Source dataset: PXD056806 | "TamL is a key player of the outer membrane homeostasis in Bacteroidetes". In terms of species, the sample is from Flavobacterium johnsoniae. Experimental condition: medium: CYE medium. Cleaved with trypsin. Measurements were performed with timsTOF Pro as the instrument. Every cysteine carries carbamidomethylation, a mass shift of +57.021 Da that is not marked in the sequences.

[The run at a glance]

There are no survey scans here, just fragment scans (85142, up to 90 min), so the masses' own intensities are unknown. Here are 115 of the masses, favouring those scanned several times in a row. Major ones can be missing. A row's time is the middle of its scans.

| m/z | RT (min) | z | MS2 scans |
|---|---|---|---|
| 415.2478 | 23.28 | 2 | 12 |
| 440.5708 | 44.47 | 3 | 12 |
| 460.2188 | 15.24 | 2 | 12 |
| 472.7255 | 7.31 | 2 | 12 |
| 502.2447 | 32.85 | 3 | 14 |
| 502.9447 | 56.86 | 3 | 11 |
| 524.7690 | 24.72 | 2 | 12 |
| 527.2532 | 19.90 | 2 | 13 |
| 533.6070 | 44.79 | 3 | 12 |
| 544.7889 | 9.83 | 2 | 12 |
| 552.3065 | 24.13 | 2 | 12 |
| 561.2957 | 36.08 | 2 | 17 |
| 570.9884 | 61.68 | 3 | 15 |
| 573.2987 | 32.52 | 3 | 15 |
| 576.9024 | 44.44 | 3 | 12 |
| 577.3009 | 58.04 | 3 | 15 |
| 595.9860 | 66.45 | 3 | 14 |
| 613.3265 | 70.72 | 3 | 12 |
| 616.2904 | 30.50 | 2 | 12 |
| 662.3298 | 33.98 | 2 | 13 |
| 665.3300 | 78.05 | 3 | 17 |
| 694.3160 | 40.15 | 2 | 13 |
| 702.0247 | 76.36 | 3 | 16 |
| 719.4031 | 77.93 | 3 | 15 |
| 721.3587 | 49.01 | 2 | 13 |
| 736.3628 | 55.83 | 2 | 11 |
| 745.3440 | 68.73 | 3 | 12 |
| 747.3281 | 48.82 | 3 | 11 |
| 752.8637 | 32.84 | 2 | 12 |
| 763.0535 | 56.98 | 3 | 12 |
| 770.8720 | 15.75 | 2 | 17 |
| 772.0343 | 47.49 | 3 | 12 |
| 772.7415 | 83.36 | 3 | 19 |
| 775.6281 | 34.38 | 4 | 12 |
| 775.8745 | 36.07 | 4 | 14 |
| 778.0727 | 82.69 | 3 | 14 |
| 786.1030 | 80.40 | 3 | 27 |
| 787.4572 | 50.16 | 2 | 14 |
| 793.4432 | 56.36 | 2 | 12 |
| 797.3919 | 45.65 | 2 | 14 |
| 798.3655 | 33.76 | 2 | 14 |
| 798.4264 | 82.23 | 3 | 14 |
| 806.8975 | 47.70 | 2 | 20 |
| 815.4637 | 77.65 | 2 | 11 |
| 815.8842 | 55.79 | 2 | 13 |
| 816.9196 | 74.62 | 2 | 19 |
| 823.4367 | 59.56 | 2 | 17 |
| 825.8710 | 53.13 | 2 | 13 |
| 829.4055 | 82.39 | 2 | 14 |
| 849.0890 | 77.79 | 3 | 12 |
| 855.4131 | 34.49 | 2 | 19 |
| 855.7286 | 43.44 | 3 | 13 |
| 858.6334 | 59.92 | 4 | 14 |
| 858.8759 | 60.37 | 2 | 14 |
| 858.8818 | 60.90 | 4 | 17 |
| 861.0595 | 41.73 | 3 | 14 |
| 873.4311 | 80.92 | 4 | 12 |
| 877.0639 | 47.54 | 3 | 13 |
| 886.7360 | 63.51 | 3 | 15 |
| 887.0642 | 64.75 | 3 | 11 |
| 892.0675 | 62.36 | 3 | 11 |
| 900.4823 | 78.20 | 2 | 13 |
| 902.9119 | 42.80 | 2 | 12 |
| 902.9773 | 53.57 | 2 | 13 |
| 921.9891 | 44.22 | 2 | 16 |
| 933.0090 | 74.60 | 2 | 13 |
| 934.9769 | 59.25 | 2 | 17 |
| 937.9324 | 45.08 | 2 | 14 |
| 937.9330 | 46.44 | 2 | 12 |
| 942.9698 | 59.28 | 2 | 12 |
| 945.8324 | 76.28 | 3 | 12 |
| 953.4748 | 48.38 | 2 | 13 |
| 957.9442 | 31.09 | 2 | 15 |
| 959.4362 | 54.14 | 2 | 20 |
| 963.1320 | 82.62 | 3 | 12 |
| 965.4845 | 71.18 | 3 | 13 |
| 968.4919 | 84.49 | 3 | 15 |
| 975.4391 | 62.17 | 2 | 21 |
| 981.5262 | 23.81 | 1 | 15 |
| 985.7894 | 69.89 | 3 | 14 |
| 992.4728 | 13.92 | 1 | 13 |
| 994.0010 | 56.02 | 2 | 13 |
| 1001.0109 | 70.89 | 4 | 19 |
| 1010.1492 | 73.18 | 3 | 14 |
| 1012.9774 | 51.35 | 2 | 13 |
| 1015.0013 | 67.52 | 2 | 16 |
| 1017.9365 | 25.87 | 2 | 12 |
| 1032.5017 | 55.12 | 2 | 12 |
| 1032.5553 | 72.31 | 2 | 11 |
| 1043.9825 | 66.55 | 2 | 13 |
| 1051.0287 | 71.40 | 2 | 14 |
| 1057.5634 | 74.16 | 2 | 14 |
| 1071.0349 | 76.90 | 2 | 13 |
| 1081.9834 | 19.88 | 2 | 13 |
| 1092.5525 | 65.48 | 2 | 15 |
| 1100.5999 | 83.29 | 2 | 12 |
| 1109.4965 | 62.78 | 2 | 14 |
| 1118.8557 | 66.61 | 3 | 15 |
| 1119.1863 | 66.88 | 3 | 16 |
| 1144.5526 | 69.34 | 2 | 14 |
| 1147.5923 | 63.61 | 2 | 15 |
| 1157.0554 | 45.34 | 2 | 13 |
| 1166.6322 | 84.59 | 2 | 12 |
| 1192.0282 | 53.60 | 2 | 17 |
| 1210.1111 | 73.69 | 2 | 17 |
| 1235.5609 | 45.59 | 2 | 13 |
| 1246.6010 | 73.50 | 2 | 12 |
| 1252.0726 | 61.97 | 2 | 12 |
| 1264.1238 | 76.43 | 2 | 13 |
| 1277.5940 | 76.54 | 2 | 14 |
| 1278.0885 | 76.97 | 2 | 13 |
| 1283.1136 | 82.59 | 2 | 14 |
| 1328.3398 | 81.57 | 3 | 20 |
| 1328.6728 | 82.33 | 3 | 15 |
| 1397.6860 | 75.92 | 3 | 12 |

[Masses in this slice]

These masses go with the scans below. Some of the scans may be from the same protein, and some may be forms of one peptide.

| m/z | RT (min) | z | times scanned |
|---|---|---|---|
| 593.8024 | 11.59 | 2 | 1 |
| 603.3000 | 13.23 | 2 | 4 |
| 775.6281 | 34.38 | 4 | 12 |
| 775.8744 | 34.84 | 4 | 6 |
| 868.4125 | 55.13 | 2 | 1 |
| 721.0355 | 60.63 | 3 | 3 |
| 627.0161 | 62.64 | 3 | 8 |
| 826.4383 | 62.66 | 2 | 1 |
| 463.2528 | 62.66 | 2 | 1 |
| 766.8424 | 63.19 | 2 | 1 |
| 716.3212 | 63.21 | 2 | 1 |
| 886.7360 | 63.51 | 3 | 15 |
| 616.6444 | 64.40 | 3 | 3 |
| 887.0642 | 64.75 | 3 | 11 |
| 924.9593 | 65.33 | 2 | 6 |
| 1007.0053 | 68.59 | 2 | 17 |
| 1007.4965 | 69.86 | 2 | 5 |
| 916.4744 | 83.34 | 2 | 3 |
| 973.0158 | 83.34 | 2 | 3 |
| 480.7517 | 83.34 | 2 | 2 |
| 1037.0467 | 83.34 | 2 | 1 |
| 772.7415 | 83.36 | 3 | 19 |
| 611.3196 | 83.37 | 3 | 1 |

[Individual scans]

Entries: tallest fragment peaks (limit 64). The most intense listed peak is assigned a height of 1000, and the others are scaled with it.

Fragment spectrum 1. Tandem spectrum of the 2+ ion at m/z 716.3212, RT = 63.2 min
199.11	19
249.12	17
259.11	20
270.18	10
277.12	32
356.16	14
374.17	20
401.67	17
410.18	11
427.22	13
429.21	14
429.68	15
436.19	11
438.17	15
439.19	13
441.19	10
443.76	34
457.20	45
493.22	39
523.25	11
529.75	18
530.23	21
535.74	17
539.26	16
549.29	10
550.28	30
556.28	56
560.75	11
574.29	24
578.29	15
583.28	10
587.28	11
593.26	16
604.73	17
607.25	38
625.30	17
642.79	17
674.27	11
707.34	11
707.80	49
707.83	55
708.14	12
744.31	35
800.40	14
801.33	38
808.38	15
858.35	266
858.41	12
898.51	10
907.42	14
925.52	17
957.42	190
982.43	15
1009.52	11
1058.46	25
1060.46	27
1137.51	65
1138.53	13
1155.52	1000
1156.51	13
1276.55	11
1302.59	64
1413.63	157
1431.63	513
Shortlist:
1. EFPTVGGHDAMDR (99%)
Assigned peaks: 1155.52 y11, 1431.63 prec, 858.35 y8, 957.42 y9, 1137.51 y11-18, 1302.59 y12, 556.28 b5-18, 707.80 prec-17^2, 457.20 b4-18, 607.25 y5, 801.33 y7, 744.31 y6, 277.12 b2, 1058.46 y10, 574.29 b5, 259.11 b2-18, 374.17 b3, 199.11 int(PT), 529.75 y10^2, 642.79 y12-18^2, 249.12 a2, 429.68 y8^2, 356.16 b3-18

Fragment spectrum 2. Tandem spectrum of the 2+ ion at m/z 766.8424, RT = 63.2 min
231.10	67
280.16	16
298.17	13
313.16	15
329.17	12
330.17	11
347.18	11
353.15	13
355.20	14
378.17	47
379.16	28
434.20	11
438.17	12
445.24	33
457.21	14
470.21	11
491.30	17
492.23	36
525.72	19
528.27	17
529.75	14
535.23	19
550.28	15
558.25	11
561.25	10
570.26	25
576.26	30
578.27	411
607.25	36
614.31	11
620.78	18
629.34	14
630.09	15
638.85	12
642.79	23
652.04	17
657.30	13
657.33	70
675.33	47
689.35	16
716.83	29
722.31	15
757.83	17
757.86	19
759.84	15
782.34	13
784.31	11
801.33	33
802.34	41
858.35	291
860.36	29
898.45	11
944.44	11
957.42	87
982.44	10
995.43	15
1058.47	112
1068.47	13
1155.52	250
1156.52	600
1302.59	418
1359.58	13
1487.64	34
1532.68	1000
Compared with scan 1, this peptide measures about 101.04 Da heavier. Recurring here: scan 1's y5, y7, y8, y9, y10, y11 and y12. Shifted by that mass: scan 1's b2 to 378.17 (b3 here), b5 to 675.33 (b6 here).
Shortlist:
1. TEFPTVGGHDAMDR (99%)
Assigned peaks: 1532.68 prec, 1302.59 y12, 578.27 y11^2, 858.35 y8, 1155.52 y11, 1058.47 y10, 957.42 y9, 657.33 b6-18, 231.10 b2, 378.17 b3, 675.33 b6, 492.23 y4, 607.25 y5, 801.33 y7, 576.26 b5, 642.79 y12-18^2, 757.83 prec-18^2, 457.21 b4-18, 355.20 int(PTVG), 470.21 y9-18^2, 558.25 b5-18, 784.31 y7-17

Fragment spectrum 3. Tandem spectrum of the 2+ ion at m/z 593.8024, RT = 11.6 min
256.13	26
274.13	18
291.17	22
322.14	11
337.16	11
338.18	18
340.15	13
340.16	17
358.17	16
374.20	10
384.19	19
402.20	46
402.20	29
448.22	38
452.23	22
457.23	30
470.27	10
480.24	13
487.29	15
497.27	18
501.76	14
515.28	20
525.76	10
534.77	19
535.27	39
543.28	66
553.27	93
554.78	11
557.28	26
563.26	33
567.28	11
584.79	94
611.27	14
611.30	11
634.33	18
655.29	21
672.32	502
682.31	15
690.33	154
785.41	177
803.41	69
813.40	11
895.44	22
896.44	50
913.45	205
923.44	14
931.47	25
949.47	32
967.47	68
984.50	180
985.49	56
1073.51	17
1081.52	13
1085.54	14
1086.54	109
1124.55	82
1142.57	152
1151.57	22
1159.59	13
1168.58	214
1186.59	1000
Shortlist:
1. TTAQIHT(-h2o)NYR (45%)
2. something else (55%)
Assigned peaks: 1186.59 prec, 672.32 y5, 913.45 y7, 984.50 y8, 785.41 y6, 584.79 prec-18^2, 967.47 y8-17, 543.28 y9^2, 896.44 y7-17, 402.20 b4, 535.27 y4, 448.22 y7-18^2, 457.23 y7^2, 256.13 b3-18, 895.44 y7-18, 452.23 y3, 655.29 y5-17, 515.28 b5, 384.19 b4-18, 534.77 y9-17^2, 634.33 b6-18, 497.27 b5-18, 338.18 y2, 487.29 a5, 1085.54 y9, 374.20 a4

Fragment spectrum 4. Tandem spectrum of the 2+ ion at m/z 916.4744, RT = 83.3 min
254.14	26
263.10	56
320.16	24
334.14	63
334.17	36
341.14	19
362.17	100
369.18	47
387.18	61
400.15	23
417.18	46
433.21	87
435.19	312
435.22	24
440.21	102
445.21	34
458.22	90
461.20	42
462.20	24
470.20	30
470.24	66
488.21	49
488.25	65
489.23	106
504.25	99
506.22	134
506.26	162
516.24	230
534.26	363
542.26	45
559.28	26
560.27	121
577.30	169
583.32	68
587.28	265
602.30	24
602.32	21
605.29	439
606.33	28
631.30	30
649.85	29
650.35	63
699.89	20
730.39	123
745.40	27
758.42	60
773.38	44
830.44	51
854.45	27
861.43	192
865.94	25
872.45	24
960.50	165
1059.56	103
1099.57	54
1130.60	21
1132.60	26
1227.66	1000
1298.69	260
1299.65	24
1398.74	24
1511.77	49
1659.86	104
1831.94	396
Shortlist:
1. TAFDVAPAVVMFLGEHK (99%)
Assigned peaks: 1227.66 y11, 605.29 b6, 1831.94 prec, 534.26 b5, 435.19 b4, 587.28 b6-18, 1298.69 y12, 516.24 b5-18, 861.43 y7, 577.30 a6, 960.50 y8, 506.26 a5, 730.39 y6, 1659.86 y15, 1059.56 y9, 362.17 int(FDV), 433.21 int(AFDV), 583.32 y5, 470.24 y4, 334.14 int(AFD), 830.44 y15^2, 417.18 b4-18, 773.38 b8, 649.85 y12^2, 854.45 b9-18, 320.16 b3, 872.45 b9, 1130.60 y10

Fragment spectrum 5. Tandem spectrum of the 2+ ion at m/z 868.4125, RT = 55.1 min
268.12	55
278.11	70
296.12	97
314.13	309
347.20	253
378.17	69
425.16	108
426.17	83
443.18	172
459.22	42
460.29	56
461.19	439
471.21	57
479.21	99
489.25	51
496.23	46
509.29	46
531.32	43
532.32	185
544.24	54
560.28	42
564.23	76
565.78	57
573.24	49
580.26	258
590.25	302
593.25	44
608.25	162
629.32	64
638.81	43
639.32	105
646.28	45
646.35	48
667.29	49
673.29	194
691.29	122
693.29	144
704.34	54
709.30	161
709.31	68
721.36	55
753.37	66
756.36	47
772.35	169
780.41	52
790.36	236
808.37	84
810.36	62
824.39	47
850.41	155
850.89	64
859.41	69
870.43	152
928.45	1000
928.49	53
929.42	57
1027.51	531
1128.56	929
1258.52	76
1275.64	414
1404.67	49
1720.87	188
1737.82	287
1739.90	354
Shortlist:
1. ETTEFTVN(-nh3)GQDALATR (40%)
2. ETTEFTVNGQ(-nh3)DALATR (35%)
3. something else (25%)
These differ only in where the modification sits.
Assigned peaks for the leading candidate: 928.45 y9, 1128.56 y11, 1027.51 y10, 461.19 b4, 1275.64 y12, 314.13 b3-18, 590.25 b5-18, 580.26 a5, 347.20 y3, 790.36 b7-18, 443.18 b4-18, 608.25 b5, 709.30 b6, 691.29 b6-18, 479.21 int(TTEF), 808.37 b7, 1258.52 b12-18, 859.41 prec-18^2, 753.37 y14^2, 629.32 y6-17, 460.29 y4, 1404.67 y13, 646.35 y6, 531.32 y5

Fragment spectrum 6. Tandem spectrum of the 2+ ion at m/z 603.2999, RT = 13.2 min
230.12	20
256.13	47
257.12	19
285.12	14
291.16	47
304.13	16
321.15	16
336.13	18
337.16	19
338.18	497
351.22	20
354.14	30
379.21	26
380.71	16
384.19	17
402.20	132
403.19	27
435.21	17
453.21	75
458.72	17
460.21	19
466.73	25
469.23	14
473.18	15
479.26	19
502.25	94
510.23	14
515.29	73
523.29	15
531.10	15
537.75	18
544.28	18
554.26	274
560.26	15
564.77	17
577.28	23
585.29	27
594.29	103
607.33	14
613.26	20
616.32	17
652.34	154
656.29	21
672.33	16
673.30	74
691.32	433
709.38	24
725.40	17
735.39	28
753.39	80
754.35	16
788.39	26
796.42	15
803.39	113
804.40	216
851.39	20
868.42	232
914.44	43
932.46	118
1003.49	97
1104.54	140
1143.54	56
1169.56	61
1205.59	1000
Shortlist:
1. TTAQIHTN(deam)YR (99%)
Assigned peaks: 1205.59 prec, 338.18 y2, 691.32 y5, 554.26 y4, 868.42 b8, 804.40 y6, 652.34 b6, 1104.54 y9, 402.20 b4, 932.46 y7, 594.29 prec-18^2, 1003.49 y8, 502.25 y8^2, 753.39 b7, 453.21 y3, 673.30 y5-18, 515.29 b5, 256.13 b3-18, 914.44 y7-18, 354.14 int(HTN(deam)), 735.39 b7-18, 379.21 int(QIH), 466.73 y7^2, 851.39 b8-17, 337.16 y5-18^2, 336.13 int(HTN(deam)-18), 384.19 b4-18, 321.15 y2-17

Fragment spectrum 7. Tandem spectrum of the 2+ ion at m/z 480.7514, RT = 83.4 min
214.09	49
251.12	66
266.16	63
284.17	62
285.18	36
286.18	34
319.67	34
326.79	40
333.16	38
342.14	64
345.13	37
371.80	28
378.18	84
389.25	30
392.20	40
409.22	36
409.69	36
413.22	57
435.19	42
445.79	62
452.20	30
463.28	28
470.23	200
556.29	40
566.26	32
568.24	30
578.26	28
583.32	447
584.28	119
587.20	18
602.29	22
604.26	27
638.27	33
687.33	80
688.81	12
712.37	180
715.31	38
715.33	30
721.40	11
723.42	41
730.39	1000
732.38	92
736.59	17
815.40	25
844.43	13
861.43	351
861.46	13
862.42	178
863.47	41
Against scan 4, this peptide measures about 871.45 Da lighter. The peaks in common include that scan's y4, y5, y6 and y7.
Shortlist:
1. VMFLGEHK (99%)
Assigned peaks: 730.39 y6, 583.32 y5, 861.43 y7, 470.23 y4, 712.37 y6-18, 378.18 b3, 266.16 y2-18, 284.17 y2, 413.22 y3, 392.20 int(MFL)

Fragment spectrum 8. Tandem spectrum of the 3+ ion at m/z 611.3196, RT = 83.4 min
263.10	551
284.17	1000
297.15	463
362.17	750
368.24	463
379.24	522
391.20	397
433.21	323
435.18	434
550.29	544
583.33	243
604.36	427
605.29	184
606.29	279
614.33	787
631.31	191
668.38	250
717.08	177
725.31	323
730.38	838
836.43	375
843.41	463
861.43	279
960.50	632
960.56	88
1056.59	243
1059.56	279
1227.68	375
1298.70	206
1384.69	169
Same neutral mass as scan 4, at another charge and at about the same time. Recurring here: that scan's b6, y5, y6, y7, y8, y9, y11 and y12.
Shortlist:
1. TAFDVAPAVVMFLGEHK (99%)
Assigned peaks: 284.17 y2, 730.38 y6, 614.33 y11^2, 960.50 y8, 263.10 int(FD), 843.41 b16^2, 435.18 b4, 1227.68 y11, 433.21 int(AFDV), 861.43 y7, 1059.56 y9, 583.33 y5, 1298.70 y12, 605.29 b6

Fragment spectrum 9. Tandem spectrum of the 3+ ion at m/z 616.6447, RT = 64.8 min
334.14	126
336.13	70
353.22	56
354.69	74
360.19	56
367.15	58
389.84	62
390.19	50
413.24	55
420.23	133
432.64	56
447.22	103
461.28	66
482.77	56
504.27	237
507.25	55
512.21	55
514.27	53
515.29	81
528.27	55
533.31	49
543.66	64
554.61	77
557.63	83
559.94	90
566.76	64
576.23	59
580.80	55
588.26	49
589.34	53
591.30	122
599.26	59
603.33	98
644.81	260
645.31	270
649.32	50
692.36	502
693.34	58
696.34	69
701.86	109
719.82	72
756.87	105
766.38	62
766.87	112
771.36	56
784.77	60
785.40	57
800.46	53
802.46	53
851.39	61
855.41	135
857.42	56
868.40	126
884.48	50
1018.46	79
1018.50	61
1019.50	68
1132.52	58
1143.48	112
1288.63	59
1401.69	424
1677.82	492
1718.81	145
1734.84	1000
Shortlist:
1. IGFELGVNYYTSNDKK (99%)
Assigned peaks: 1734.84 y15, 692.36 y6, 1677.82 y14, 1401.69 y12, 644.81 y11^2, 504.27 y4, 855.41 y7, 591.30 y5, 756.87 y13-18^2, 447.22 b4, 559.94 y14^3, 1019.50 y8+i, 566.76 y9^2, 851.39 b15^2, 1018.50 y8, 1288.63 y11, 1132.52 y9

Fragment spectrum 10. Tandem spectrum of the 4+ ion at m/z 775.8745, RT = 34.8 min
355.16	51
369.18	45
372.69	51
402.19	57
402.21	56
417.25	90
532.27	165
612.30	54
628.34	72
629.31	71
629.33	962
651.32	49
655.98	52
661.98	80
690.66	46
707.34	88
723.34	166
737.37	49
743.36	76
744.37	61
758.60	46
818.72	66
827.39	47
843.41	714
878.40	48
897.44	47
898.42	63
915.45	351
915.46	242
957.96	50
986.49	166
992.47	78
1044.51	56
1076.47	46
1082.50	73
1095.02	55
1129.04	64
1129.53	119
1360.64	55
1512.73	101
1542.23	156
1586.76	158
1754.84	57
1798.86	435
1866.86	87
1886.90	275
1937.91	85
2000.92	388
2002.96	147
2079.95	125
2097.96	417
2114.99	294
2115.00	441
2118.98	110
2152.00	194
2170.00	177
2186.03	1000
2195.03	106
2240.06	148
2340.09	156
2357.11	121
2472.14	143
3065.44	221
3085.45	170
Shortlist:
1. TTAQIHTNYRDGLDVNSNNAATNPN(deam)GVNK (95%)
Assigned peaks: 2186.03 b20, 629.33 y6, 843.41 b15^2, 2097.96 b19-17, 2000.92 b18, 915.45 y9, 2114.99 b19, 1886.90 b17, 986.49 y10, 532.27 y5, 1586.76 b14, 2340.09 b22-18, 2240.06 b21-17, 2472.14 b23, 1129.53 b21^2+i, 417.25 y4, 992.47 b18-17^2, 743.36 y7, 1129.04 b21^2, 898.42 y9-17, 402.19 b4, 612.30 y6-17, 957.96 y19^2, 651.32 b11^2, 827.39 y8-17, 897.44 y9-18, 369.18 int(PN(deam)GV)

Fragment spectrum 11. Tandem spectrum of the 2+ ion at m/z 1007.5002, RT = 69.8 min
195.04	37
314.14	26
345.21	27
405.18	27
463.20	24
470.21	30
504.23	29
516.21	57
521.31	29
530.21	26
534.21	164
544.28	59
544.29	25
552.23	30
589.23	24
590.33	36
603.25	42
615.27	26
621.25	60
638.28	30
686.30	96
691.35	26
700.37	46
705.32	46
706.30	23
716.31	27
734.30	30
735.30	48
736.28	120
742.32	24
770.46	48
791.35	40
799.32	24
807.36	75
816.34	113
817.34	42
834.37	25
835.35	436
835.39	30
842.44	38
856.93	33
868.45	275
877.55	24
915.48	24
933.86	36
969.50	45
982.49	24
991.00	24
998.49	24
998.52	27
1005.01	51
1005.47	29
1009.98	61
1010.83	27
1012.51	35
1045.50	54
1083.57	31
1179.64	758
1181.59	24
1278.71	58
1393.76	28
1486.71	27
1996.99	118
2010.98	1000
Shortlist:
1. MAQ(deam)TTSDVPITPAGVYSFK (80%)
2. something else (20%)
Assigned peaks: 1179.64 y11, 835.35 b8, 868.45 y8, 736.28 b7, 621.25 b6, 544.28 y4, 1278.71 y12, 516.21 b5-18, 1045.50 b10, 700.37 y6, 969.50 y9, 603.25 b6-18, 817.34 b8-18, 590.33 y11^2, 1393.76 y13, 998.49 prec-18^2

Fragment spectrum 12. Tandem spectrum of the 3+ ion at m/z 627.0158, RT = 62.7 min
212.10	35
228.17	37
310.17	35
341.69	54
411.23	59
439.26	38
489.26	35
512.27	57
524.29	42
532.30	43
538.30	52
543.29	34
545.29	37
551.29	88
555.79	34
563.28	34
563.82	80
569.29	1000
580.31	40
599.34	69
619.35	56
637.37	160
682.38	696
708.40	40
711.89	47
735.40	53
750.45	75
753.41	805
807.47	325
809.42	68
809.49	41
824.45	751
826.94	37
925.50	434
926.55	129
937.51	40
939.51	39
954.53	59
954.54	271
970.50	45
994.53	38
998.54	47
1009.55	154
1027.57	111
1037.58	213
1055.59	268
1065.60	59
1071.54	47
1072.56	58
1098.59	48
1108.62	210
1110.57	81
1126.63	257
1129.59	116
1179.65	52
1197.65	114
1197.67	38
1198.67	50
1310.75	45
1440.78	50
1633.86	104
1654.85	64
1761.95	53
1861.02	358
Shortlist:
1. VKPNPTIGFTAALGTTYK (99%)
Assigned peaks: 569.29 y5, 753.41 y7, 824.45 y8, 682.38 y6, 925.50 y9, 807.47 b8, 954.54 b9, 1055.59 b10, 1126.63 b11, 1037.58 b10-18, 1108.62 b11-18, 637.37 b6, 926.55 a9, 1129.59 y11, 1633.86 y16-18, 551.29 y5-18, 563.82 b11^2, 750.45 b7, 599.34 b12^2, 411.23 y3, 1072.56 y10, 512.27 y4, 619.35 b6-18, 341.69 y6^2, 1761.95 y17-18, 735.40 y7-18, 1179.65 b12-18, 1198.67 b12+i, 1440.78 y14, 711.89 y14-18^2, 1310.75 b13, 937.51 b9-17, 580.31 int(PNPTIG), 439.26 b4, 1197.67 b12, 228.17 b2, 310.17 y2, 212.10 int(PN)

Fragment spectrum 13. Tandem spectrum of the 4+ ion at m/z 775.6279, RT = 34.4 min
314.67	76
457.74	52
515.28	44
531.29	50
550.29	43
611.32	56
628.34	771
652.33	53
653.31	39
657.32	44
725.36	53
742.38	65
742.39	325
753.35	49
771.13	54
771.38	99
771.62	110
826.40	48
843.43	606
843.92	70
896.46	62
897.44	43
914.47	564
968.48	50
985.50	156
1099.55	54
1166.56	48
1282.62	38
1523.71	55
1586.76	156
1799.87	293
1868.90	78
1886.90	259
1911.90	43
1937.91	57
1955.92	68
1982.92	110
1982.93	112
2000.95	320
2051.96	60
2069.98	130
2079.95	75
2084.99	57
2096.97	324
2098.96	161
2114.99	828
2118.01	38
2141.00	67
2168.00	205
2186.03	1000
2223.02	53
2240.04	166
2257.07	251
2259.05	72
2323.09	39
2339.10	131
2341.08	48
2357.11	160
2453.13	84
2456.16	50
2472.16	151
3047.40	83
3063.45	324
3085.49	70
Compared with scan 10, the neutral mass is about 0.99 Da lighter. Shared peaks include that scan's b14, b17, b18, b19, b20 and b23. Moved by the same mass: that scan's y5 to 531.29, y6 to 628.34, y7 to 742.39, y9 to 914.47, y10 to 985.50.
Shortlist:
1. TTAQIHTNYRDGLDVNSNNAATNPNGVNK (90%)
Assigned peaks: 2186.03 b20, 2114.99 b19, 628.34 y6, 843.43 y8, 914.47 y9, 742.39 y7, 2096.97 b19-18, 2000.95 b18, 1799.87 b16, 1886.90 b17, 2257.07 b21, 2168.00 b20-18, 2240.04 b21-17, 1586.76 b14, 985.50 y10, 2472.16 b23, 2069.98 y20, 1982.93 b18-18, 771.62 prec-17^4+i, 771.38 prec-17^4, 1868.90 b17-18, 314.67 y6^2, 896.46 y9-18, 611.32 y6-17, 1099.55 y11, 771.13 prec-18^4, 725.36 y7-17, 457.74 y9^2, 968.48 y10-17, 531.29 y5, 826.40 y8-17, 2341.08 b22-17, 515.28 b5, 550.29 y11^2, 897.44 y9-17, 1282.62 y13-18

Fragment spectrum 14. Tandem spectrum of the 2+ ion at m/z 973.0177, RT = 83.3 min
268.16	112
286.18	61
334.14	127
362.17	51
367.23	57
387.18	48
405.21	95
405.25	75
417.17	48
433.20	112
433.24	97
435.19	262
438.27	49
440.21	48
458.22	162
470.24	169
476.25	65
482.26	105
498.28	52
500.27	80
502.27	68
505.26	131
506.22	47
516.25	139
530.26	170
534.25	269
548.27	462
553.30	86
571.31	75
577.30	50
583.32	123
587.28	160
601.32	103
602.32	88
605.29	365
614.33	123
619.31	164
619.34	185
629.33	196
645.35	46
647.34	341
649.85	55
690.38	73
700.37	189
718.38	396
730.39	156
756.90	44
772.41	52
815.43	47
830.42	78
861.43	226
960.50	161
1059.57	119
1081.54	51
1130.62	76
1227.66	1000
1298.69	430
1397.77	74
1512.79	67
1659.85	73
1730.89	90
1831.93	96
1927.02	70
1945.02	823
Against scan 8, the neutral mass is about 113.08 Da heavier. The peaks in common include scan 8's y5, y6, y7, y8, y9, y11, y11^2 and y12. Moved by the same mass: scan 8's b4 to 548.27 (b5 here), b6 to 718.38 (b7 here).
Shortlist:
1. ITAFDVAPAVVMFLGEHK (99%)
Assigned peaks: 1227.66 y11, 1945.02 prec, 548.27 b5, 1298.69 y12, 718.38 b7, 647.34 b6, 435.19 int(TAFD), 861.43 y7, 629.33 b6-18, 700.37 b7-18, 619.34 a6, 530.26 b5-18, 470.24 y4, 960.50 y8, 730.39 y6, 334.14 int(AFD), 614.33 y11^2, 583.32 y5, 1059.57 y9, 433.20 int(AFDV), 268.16 b3-18, 433.24 b4, 1831.93 y17, 1730.89 y16, 830.42 y15^2, 405.25 a4, 1397.77 y13, 1659.85 y15, 690.38 y13-18^2, 1512.79 y14, 286.18 b3, 367.23 int(PAVV), 649.85 y12^2, 498.28 int(PAVVM), 362.17 int(FDV), 815.43 b8, 756.90 y14^2

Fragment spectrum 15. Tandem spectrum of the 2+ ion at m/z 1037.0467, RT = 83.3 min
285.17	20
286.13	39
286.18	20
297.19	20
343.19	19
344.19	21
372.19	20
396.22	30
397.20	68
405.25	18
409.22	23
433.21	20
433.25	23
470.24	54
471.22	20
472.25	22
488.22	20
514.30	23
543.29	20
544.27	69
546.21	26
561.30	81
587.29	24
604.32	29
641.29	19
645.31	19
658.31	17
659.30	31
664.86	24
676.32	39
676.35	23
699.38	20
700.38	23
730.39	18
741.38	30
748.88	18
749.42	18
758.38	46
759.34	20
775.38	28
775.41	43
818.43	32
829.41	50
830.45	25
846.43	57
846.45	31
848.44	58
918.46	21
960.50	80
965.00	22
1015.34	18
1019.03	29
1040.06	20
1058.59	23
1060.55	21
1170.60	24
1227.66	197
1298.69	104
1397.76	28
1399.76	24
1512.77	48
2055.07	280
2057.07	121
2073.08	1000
Against scan 14, this peptide measures about 128.06 Da heavier. Shared peaks include scan 14's y4, y6, y8, y11, y12, y13 and y14. Moved by the same mass: that scan's b4 to 561.30 (b5 here), b5 to 676.32 (b6 here), b6 to 775.41 (b7 here), b7 to 846.43 (b8 here).
Shortlist:
1. QITAFDVAPAVVMFLGEHK (90%)
Assigned peaks: 2073.08 prec, 1227.66 y11, 1298.69 y12, 561.30 b5, 960.50 y8, 544.27 b5-17, 397.20 b4-17, 846.43 b8, 470.24 y4, 829.41 b8-17, 1512.77 y14, 758.38 b7-17, 775.41 b7, 676.32 b6, 659.30 b6-17, 396.22 b4-18, 1397.76 y13, 286.18 int(ITA), 543.29 b5-18, 699.38 y13^2, 433.21 int(AFDV), 343.19 b3, 730.39 y6, 658.31 b6-18

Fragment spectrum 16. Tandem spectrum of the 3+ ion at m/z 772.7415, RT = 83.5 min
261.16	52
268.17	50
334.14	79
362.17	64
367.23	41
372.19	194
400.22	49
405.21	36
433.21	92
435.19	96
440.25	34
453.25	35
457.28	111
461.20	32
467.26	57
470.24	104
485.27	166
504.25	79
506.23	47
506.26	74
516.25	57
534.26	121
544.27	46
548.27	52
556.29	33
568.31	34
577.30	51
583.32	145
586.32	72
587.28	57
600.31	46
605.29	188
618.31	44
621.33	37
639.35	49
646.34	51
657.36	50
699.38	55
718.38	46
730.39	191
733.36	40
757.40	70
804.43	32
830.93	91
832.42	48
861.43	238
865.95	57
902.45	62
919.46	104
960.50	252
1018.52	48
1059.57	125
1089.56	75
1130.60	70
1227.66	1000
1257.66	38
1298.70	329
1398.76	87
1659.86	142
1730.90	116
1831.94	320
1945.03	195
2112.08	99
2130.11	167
Relative to scan 15, this peptide measures about 243.12 Da heavier. Recurring here: that scan's y4, y6, y8, y11, y12 and y13^2. Shifted by that mass: scan 15's b3 to 586.32 (b6 here), b5 to 804.43 (b8 here), b6 to 919.46 (b9 here), b7 to 1018.52 (b10 here), b8 to 1089.56 (b11 here).
Shortlist:
1. SVGQITAFDVAPAVVMFLGEHK (99%)
Assigned peaks: 1227.66 y11, 1298.70 y12, 1831.94 y17, 960.50 y8, 861.43 y7, 1945.03 y18, 372.19 b4, 730.39 y6, 2130.11 y20, 485.27 b5, 583.32 y5, 1659.86 y15, 1059.57 y9, 1730.90 y16, 457.28 a5, 919.46 b9, 470.24 y4, 2112.08 y20-18, 435.19 int(TAFD), 433.21 int(AFDV), 334.14 int(AFD), 1089.56 b11, 586.32 b6, 1130.60 y10, 362.17 int(FDV), 467.26 b5-18, 865.95 y16^2, 699.38 y13^2, 657.36 b7, 268.17 int(VAP), 400.22 int(GQIT), 639.35 b7-18, 1018.52 b10, 1257.66 b13, 568.31 b6-18, 804.43 b8

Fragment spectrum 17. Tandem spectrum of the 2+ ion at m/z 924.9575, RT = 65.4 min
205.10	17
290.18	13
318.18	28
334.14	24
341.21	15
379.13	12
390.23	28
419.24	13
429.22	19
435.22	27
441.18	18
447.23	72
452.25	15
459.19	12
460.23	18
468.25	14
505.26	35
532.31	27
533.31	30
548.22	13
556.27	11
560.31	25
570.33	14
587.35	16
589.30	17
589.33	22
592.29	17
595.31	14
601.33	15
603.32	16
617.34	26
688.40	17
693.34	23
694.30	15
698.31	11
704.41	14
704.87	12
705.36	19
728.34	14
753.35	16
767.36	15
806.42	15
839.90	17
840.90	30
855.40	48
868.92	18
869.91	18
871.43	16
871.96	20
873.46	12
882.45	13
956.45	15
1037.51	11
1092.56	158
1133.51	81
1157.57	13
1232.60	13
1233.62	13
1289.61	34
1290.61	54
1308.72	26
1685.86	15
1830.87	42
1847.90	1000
Against scan 9, this peptide measures about 0.99 Da heavier. The peaks in common include that scan's b4. Shifted by that mass: scan 9's y4 to 505.26, y5 to 592.29, y6 to 693.34, y9 to 1133.51, y11 to 1289.61.
Shortlist:
1. IGFELGVNYYTSN(deam)DKK (90%)
Assigned peaks: 1133.51 y9, 447.23 b4, 1290.61 y11+i, 505.26 y4, 1289.61 y11, 318.18 b3, 390.23 y3, 532.31 a5, 617.34 b6, 560.31 b5, 693.34 y6, 429.22 b4-18, 839.90 y14^2, 592.29 y5, 1232.60 y10, 290.18 a3

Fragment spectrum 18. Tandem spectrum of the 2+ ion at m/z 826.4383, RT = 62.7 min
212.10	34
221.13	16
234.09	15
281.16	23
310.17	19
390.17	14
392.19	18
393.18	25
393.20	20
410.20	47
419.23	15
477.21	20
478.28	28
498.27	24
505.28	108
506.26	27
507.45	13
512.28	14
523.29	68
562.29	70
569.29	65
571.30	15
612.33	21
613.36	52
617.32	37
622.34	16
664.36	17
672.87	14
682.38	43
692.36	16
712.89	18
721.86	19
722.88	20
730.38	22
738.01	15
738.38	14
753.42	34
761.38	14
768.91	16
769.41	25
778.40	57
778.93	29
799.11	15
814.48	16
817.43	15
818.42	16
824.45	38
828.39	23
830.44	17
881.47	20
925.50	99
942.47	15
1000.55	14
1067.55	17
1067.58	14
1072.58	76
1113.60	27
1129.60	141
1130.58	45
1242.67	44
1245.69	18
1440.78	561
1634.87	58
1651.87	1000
Relative to scan 12, this peptide measures about 227.16 Da lighter. Shared peaks include scan 12's y4, y5, y6, y7, y8, y9, y11 and y14. Moved by the same mass: scan 12's b4 to 212.10 (b2 here), b6 to 410.20 (b4 here), b7 to 523.29 (b5 here).
Shortlist:
1. PNPTIGFTAALGTTYK (98%)
Assigned peaks: 1651.87 prec, 1440.78 y14, 1129.60 y11, 505.28 b5-18, 925.50 y9, 1072.58 y10, 562.29 b6-18, 523.29 b5, 569.29 y5, 410.20 b4, 1242.67 y12, 682.38 y6, 824.45 y8, 212.10 b2, 753.42 y7, 506.26 b5-17, 393.18 b4-17, 769.41 y15-17^2, 281.16 a3, 392.19 b4-18, 664.36 y6-18, 768.91 y15-18^2, 817.43 prec-18^2, 419.23 int(TIGF), 512.28 y4

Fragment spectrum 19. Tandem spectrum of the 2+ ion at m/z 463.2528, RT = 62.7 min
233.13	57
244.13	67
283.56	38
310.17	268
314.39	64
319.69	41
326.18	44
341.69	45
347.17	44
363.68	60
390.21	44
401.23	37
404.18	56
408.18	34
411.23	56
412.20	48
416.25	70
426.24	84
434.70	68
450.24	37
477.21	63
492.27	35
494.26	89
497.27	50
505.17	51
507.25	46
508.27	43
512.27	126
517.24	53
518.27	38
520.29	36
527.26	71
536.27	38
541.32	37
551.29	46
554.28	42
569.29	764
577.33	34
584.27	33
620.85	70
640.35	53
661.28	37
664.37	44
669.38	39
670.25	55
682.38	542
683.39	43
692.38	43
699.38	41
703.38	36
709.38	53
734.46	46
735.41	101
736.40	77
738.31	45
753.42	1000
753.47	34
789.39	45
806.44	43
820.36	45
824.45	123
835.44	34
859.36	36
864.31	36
Against scan 18, the neutral mass is about 726.37 Da lighter. The peaks in common include that scan's y4, y5, y6, y7 and y8.
Shortlist:
1. TAALGTTYK (99%)
Assigned peaks: 753.42 y7, 569.29 y5, 682.38 y6, 512.27 y4, 824.45 y8, 494.26 y4-18, 244.13 b3, 411.23 y3, 497.27 b6-18, 551.29 y5-18, 341.69 y6^2, 664.37 y6-18, 806.44 y8-18

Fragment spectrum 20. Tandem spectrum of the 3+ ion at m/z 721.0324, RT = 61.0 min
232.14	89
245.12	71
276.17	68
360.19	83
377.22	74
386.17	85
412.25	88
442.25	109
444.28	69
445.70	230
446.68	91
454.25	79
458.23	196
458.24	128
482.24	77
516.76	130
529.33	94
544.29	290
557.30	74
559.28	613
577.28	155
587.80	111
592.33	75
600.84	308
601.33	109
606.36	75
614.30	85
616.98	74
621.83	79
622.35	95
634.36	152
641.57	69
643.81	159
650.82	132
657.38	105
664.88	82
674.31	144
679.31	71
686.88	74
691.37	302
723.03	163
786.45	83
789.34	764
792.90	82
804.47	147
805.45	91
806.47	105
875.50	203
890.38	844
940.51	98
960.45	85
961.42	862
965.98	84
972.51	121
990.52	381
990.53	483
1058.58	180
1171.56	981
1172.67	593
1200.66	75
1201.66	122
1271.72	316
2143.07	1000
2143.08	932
Shortlist:
1. FKTSGLGIADPIATNDTPEGR with an M+1 precursor (90%)
Assigned peaks: 559.28 y5, 1172.67 a12, 990.52 b10, 1271.72 b13, 600.84 b12^2, 691.37 b7, 544.29 b11^2, 875.50 b9, 577.28 y11-17^2, 634.36 b6, 804.47 b8, 674.31 y6, 458.24 y4, 1201.66 b12+i, 972.51 b10-18, 232.14 y2, 386.17 y7-17^2, 960.45 y9, 360.19 b3-17, 786.45 b8-18, 792.90 b16-17^2, 592.33 b12-17^2, 606.36 a6, 1200.66 b12, 377.22 b3, 686.88 b14^2, 276.17 b2

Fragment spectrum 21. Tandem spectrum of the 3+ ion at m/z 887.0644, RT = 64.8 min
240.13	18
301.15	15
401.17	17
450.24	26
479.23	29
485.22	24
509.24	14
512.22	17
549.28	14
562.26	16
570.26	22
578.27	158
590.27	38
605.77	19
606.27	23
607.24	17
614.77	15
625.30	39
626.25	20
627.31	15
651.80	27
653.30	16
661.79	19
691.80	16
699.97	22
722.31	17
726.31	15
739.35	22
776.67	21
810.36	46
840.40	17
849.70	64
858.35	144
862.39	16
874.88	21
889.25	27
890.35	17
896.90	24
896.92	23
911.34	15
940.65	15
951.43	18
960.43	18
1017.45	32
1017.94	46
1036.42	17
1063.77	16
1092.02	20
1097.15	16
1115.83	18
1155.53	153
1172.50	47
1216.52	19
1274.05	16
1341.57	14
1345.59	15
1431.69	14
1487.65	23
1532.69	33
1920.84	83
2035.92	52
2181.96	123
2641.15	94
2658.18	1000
Shortlist:
1. LGGSYFN(deam)QTASTEFPTVGGHDAMDR (40%)
2. LGGSYFNQ(deam)TASTEFPTVGGHDAMDR (30%)
3. LGGSYFNQTASTEFPTVGGHDAMDR with an M+1 precursor (5%)
4. something else (25%)
Assigned peaks for the leading candidate: 578.27 y11^2, 1155.53 y11, 858.35 y8, 2181.96 y20, 2035.92 b20-17, 1017.94 y19^2, 810.36 y15^2, 625.30 b6, 1532.69 y14, 651.80 y12^2, 1487.65 b14-17, 1216.52 y22^2, 960.43 y18^2, 951.43 b9-18, 401.17 y7^2, 607.24 y5, 722.31 b7-18, 301.15 int(QTA), 726.31 y6-18, 549.28 int(PTVGGH)

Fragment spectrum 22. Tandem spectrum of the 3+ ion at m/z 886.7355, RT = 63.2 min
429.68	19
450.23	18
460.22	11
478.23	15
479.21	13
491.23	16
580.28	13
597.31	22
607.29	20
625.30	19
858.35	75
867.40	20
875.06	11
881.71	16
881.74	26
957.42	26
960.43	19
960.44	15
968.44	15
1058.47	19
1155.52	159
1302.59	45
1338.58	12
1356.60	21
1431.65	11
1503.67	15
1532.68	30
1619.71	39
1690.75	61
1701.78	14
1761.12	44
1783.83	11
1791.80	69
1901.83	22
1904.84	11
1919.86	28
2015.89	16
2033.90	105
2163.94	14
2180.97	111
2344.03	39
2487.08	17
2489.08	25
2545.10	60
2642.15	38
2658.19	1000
Relative to scan 2, the neutral mass is about 1125.51 Da heavier. Recurring here: scan 2's y8, y9, y10, y11 and y12. Shifted by that mass: scan 2's b2 to 1356.60 (b13 here), b3 to 1503.67 (b14 here), b5 to 1701.78 (b16 here).
Shortlist:
1. LGGSYFNQTASTEFPTVGGHDAMDR (99%)
Assigned peaks: 2658.19 prec, 1155.52 y11, 2180.97 y20, 2033.90 y19, 858.35 y8, 1791.80 y17, 1690.75 y16, 2545.10 y24, 1302.59 y12, 1619.71 y15, 2344.03 y21, 1532.68 y14, 1919.86 y18, 957.42 y9, 597.31 a6, 1901.83 y18-18, 1356.60 b13, 607.29 b6-18, 867.40 b8, 1058.47 y10, 625.30 b6, 429.68 y8^2, 960.43 y18^2, 450.23 a5, 491.23 int(FNQT), 2015.89 y19-18, 478.23 b5, 968.44 b9, 1503.67 b14, 1701.78 b16, 2163.94 y20-17, 479.21 y9^2, 1338.58 b13-18, 1783.83 b17-17, 460.22 b5-18, 1431.65 y13

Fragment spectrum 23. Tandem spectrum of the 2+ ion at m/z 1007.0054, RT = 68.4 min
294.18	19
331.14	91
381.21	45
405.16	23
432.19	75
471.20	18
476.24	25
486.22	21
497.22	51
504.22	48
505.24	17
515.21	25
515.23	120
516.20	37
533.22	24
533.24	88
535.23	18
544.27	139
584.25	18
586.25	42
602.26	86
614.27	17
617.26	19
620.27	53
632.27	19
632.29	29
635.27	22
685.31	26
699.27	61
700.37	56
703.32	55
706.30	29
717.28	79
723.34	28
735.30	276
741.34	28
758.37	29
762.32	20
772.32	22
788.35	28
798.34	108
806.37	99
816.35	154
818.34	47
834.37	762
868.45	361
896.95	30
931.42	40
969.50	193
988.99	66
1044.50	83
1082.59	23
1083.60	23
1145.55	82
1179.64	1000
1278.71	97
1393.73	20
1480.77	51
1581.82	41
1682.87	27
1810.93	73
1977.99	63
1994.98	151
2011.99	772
Shortlist:
1. MAQTTSDVPITPAGVYSFK (99%)
Assigned peaks: 1179.64 y11, 834.37 b8, 868.45 y8, 735.30 b7, 969.50 y9, 816.35 b8-18, 544.27 y4, 515.23 b5-18, 806.37 a8, 1278.71 y12, 331.14 b3, 533.24 b5, 602.26 b6-18, 1044.50 b10, 1145.55 b11, 717.28 b7-18, 432.19 b4, 1810.93 y17, 700.37 y6, 620.27 b6, 1480.77 y14, 381.21 y3, 1581.82 y15, 931.42 b9, 896.95 y17-18^2, 1682.87 y16, 1083.60 y10+i, 405.16 int(TTSD), 1082.59 y10, 1393.73 y13, 294.18 y2, 505.24 a5

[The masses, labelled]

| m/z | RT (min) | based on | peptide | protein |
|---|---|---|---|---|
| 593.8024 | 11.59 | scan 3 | TTAQIHT(-h2o)NYR (only a guess) | Outer membrane protein beta-barrel domain-containing protein (A5FKD0), if the peptide is right |
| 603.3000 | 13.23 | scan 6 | TTAQIHTN(deam)YR | Outer membrane protein beta-barrel domain-containing protein (A5FKD0) |
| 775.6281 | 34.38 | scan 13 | TTAQIHTNYRDGLDVNSNNAATNPNGVNK | Outer membrane protein beta-barrel domain-containing protein (A5FKD0) |
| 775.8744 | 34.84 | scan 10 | TTAQIHTNYRDGLDVNSNNAATNPN(deam)GVNK | Outer membrane protein beta-barrel domain-containing protein (A5FKD0) |
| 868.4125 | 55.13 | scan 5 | ETTEFTVN(-nh3)GQDALATR (only a guess) | Outer membrane protein beta-barrel domain-containing protein (A5FKD0), if the peptide is right |
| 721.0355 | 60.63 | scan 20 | FKTSGLGIADPIATNDTPEGR with an M+1 precursor | OmpA/MotB domain protein (A5FNC8) |
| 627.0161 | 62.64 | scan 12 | VKPNPTIGFTAALGTTYK | Outer membrane protein beta-barrel domain-containing protein (A5FKD0) |
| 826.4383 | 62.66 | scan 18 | PNPTIGFTAALGTTYK | Outer membrane protein beta-barrel domain-containing protein (A5FKD0) |
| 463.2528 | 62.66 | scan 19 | TAALGTTYK | Outer membrane protein beta-barrel domain-containing protein (A5FKD0) |
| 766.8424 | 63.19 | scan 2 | TEFPTVGGHDAMDR | Outer membrane protein beta-barrel domain-containing protein (A5FKD0) |
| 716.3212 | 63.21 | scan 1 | EFPTVGGHDAMDR | Outer membrane protein beta-barrel domain-containing protein (A5FKD0) |
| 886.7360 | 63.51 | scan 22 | LGGSYFNQTASTEFPTVGGHDAMDR | Outer membrane protein beta-barrel domain-containing protein (A5FKD0) |
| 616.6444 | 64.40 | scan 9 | IGFELGVNYYTSNDKK | Outer membrane protein beta-barrel domain-containing protein (A5FKD0) |
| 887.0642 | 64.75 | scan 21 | LGGSYFN(deam)QTASTEFPTVGGHDAMDR (only a guess) | Outer membrane protein beta-barrel domain-containing protein (A5FKD0), if the peptide is right |
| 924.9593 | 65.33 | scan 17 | IGFELGVNYYTSN(deam)DKK | Outer membrane protein beta-barrel domain-containing protein (A5FKD0) |
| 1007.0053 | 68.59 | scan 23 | MAQTTSDVPITPAGVYSFK | Outer membrane protein beta-barrel domain-containing protein (A5FKD0) |
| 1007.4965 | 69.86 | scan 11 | MAQ(deam)TTSDVPITPAGVYSFK (uncertain) | Outer membrane protein beta-barrel domain-containing protein (A5FKD0), if the peptide is right |
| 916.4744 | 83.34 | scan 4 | TAFDVAPAVVMFLGEHK | Outer membrane protein beta-barrel domain-containing protein (A5FKD0) |
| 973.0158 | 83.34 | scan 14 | ITAFDVAPAVVMFLGEHK | Outer membrane protein beta-barrel domain-containing protein (A5FKD0) |
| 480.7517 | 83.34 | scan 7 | VMFLGEHK | Outer membrane protein beta-barrel domain-containing protein (A5FKD0) |
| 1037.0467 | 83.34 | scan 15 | QITAFDVAPAVVMFLGEHK | Outer membrane protein beta-barrel domain-containing protein (A5FKD0) |
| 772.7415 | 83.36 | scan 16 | SVGQITAFDVAPAVVMFLGEHK | Outer membrane protein beta-barrel domain-containing protein (A5FKD0) |
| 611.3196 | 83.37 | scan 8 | TAFDVAPAVVMFLGEHK | Outer membrane protein beta-barrel domain-containing protein (A5FKD0) |

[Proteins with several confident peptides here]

- Scans 1, 2, 4, 6, 7, 8, 9, 10, 12, 13, 14, 15, 16, 17, 18, 19, 22 and 23: 15 peptides of Outer membrane protein beta-barrel domain-containing protein (Fjoh_1311, A5FKD0). These scans cover residues 34-58, 93-149, 197-214 and 254-282 of its 308 residues. Scans 3, 5, 11 and 21 may belong here too.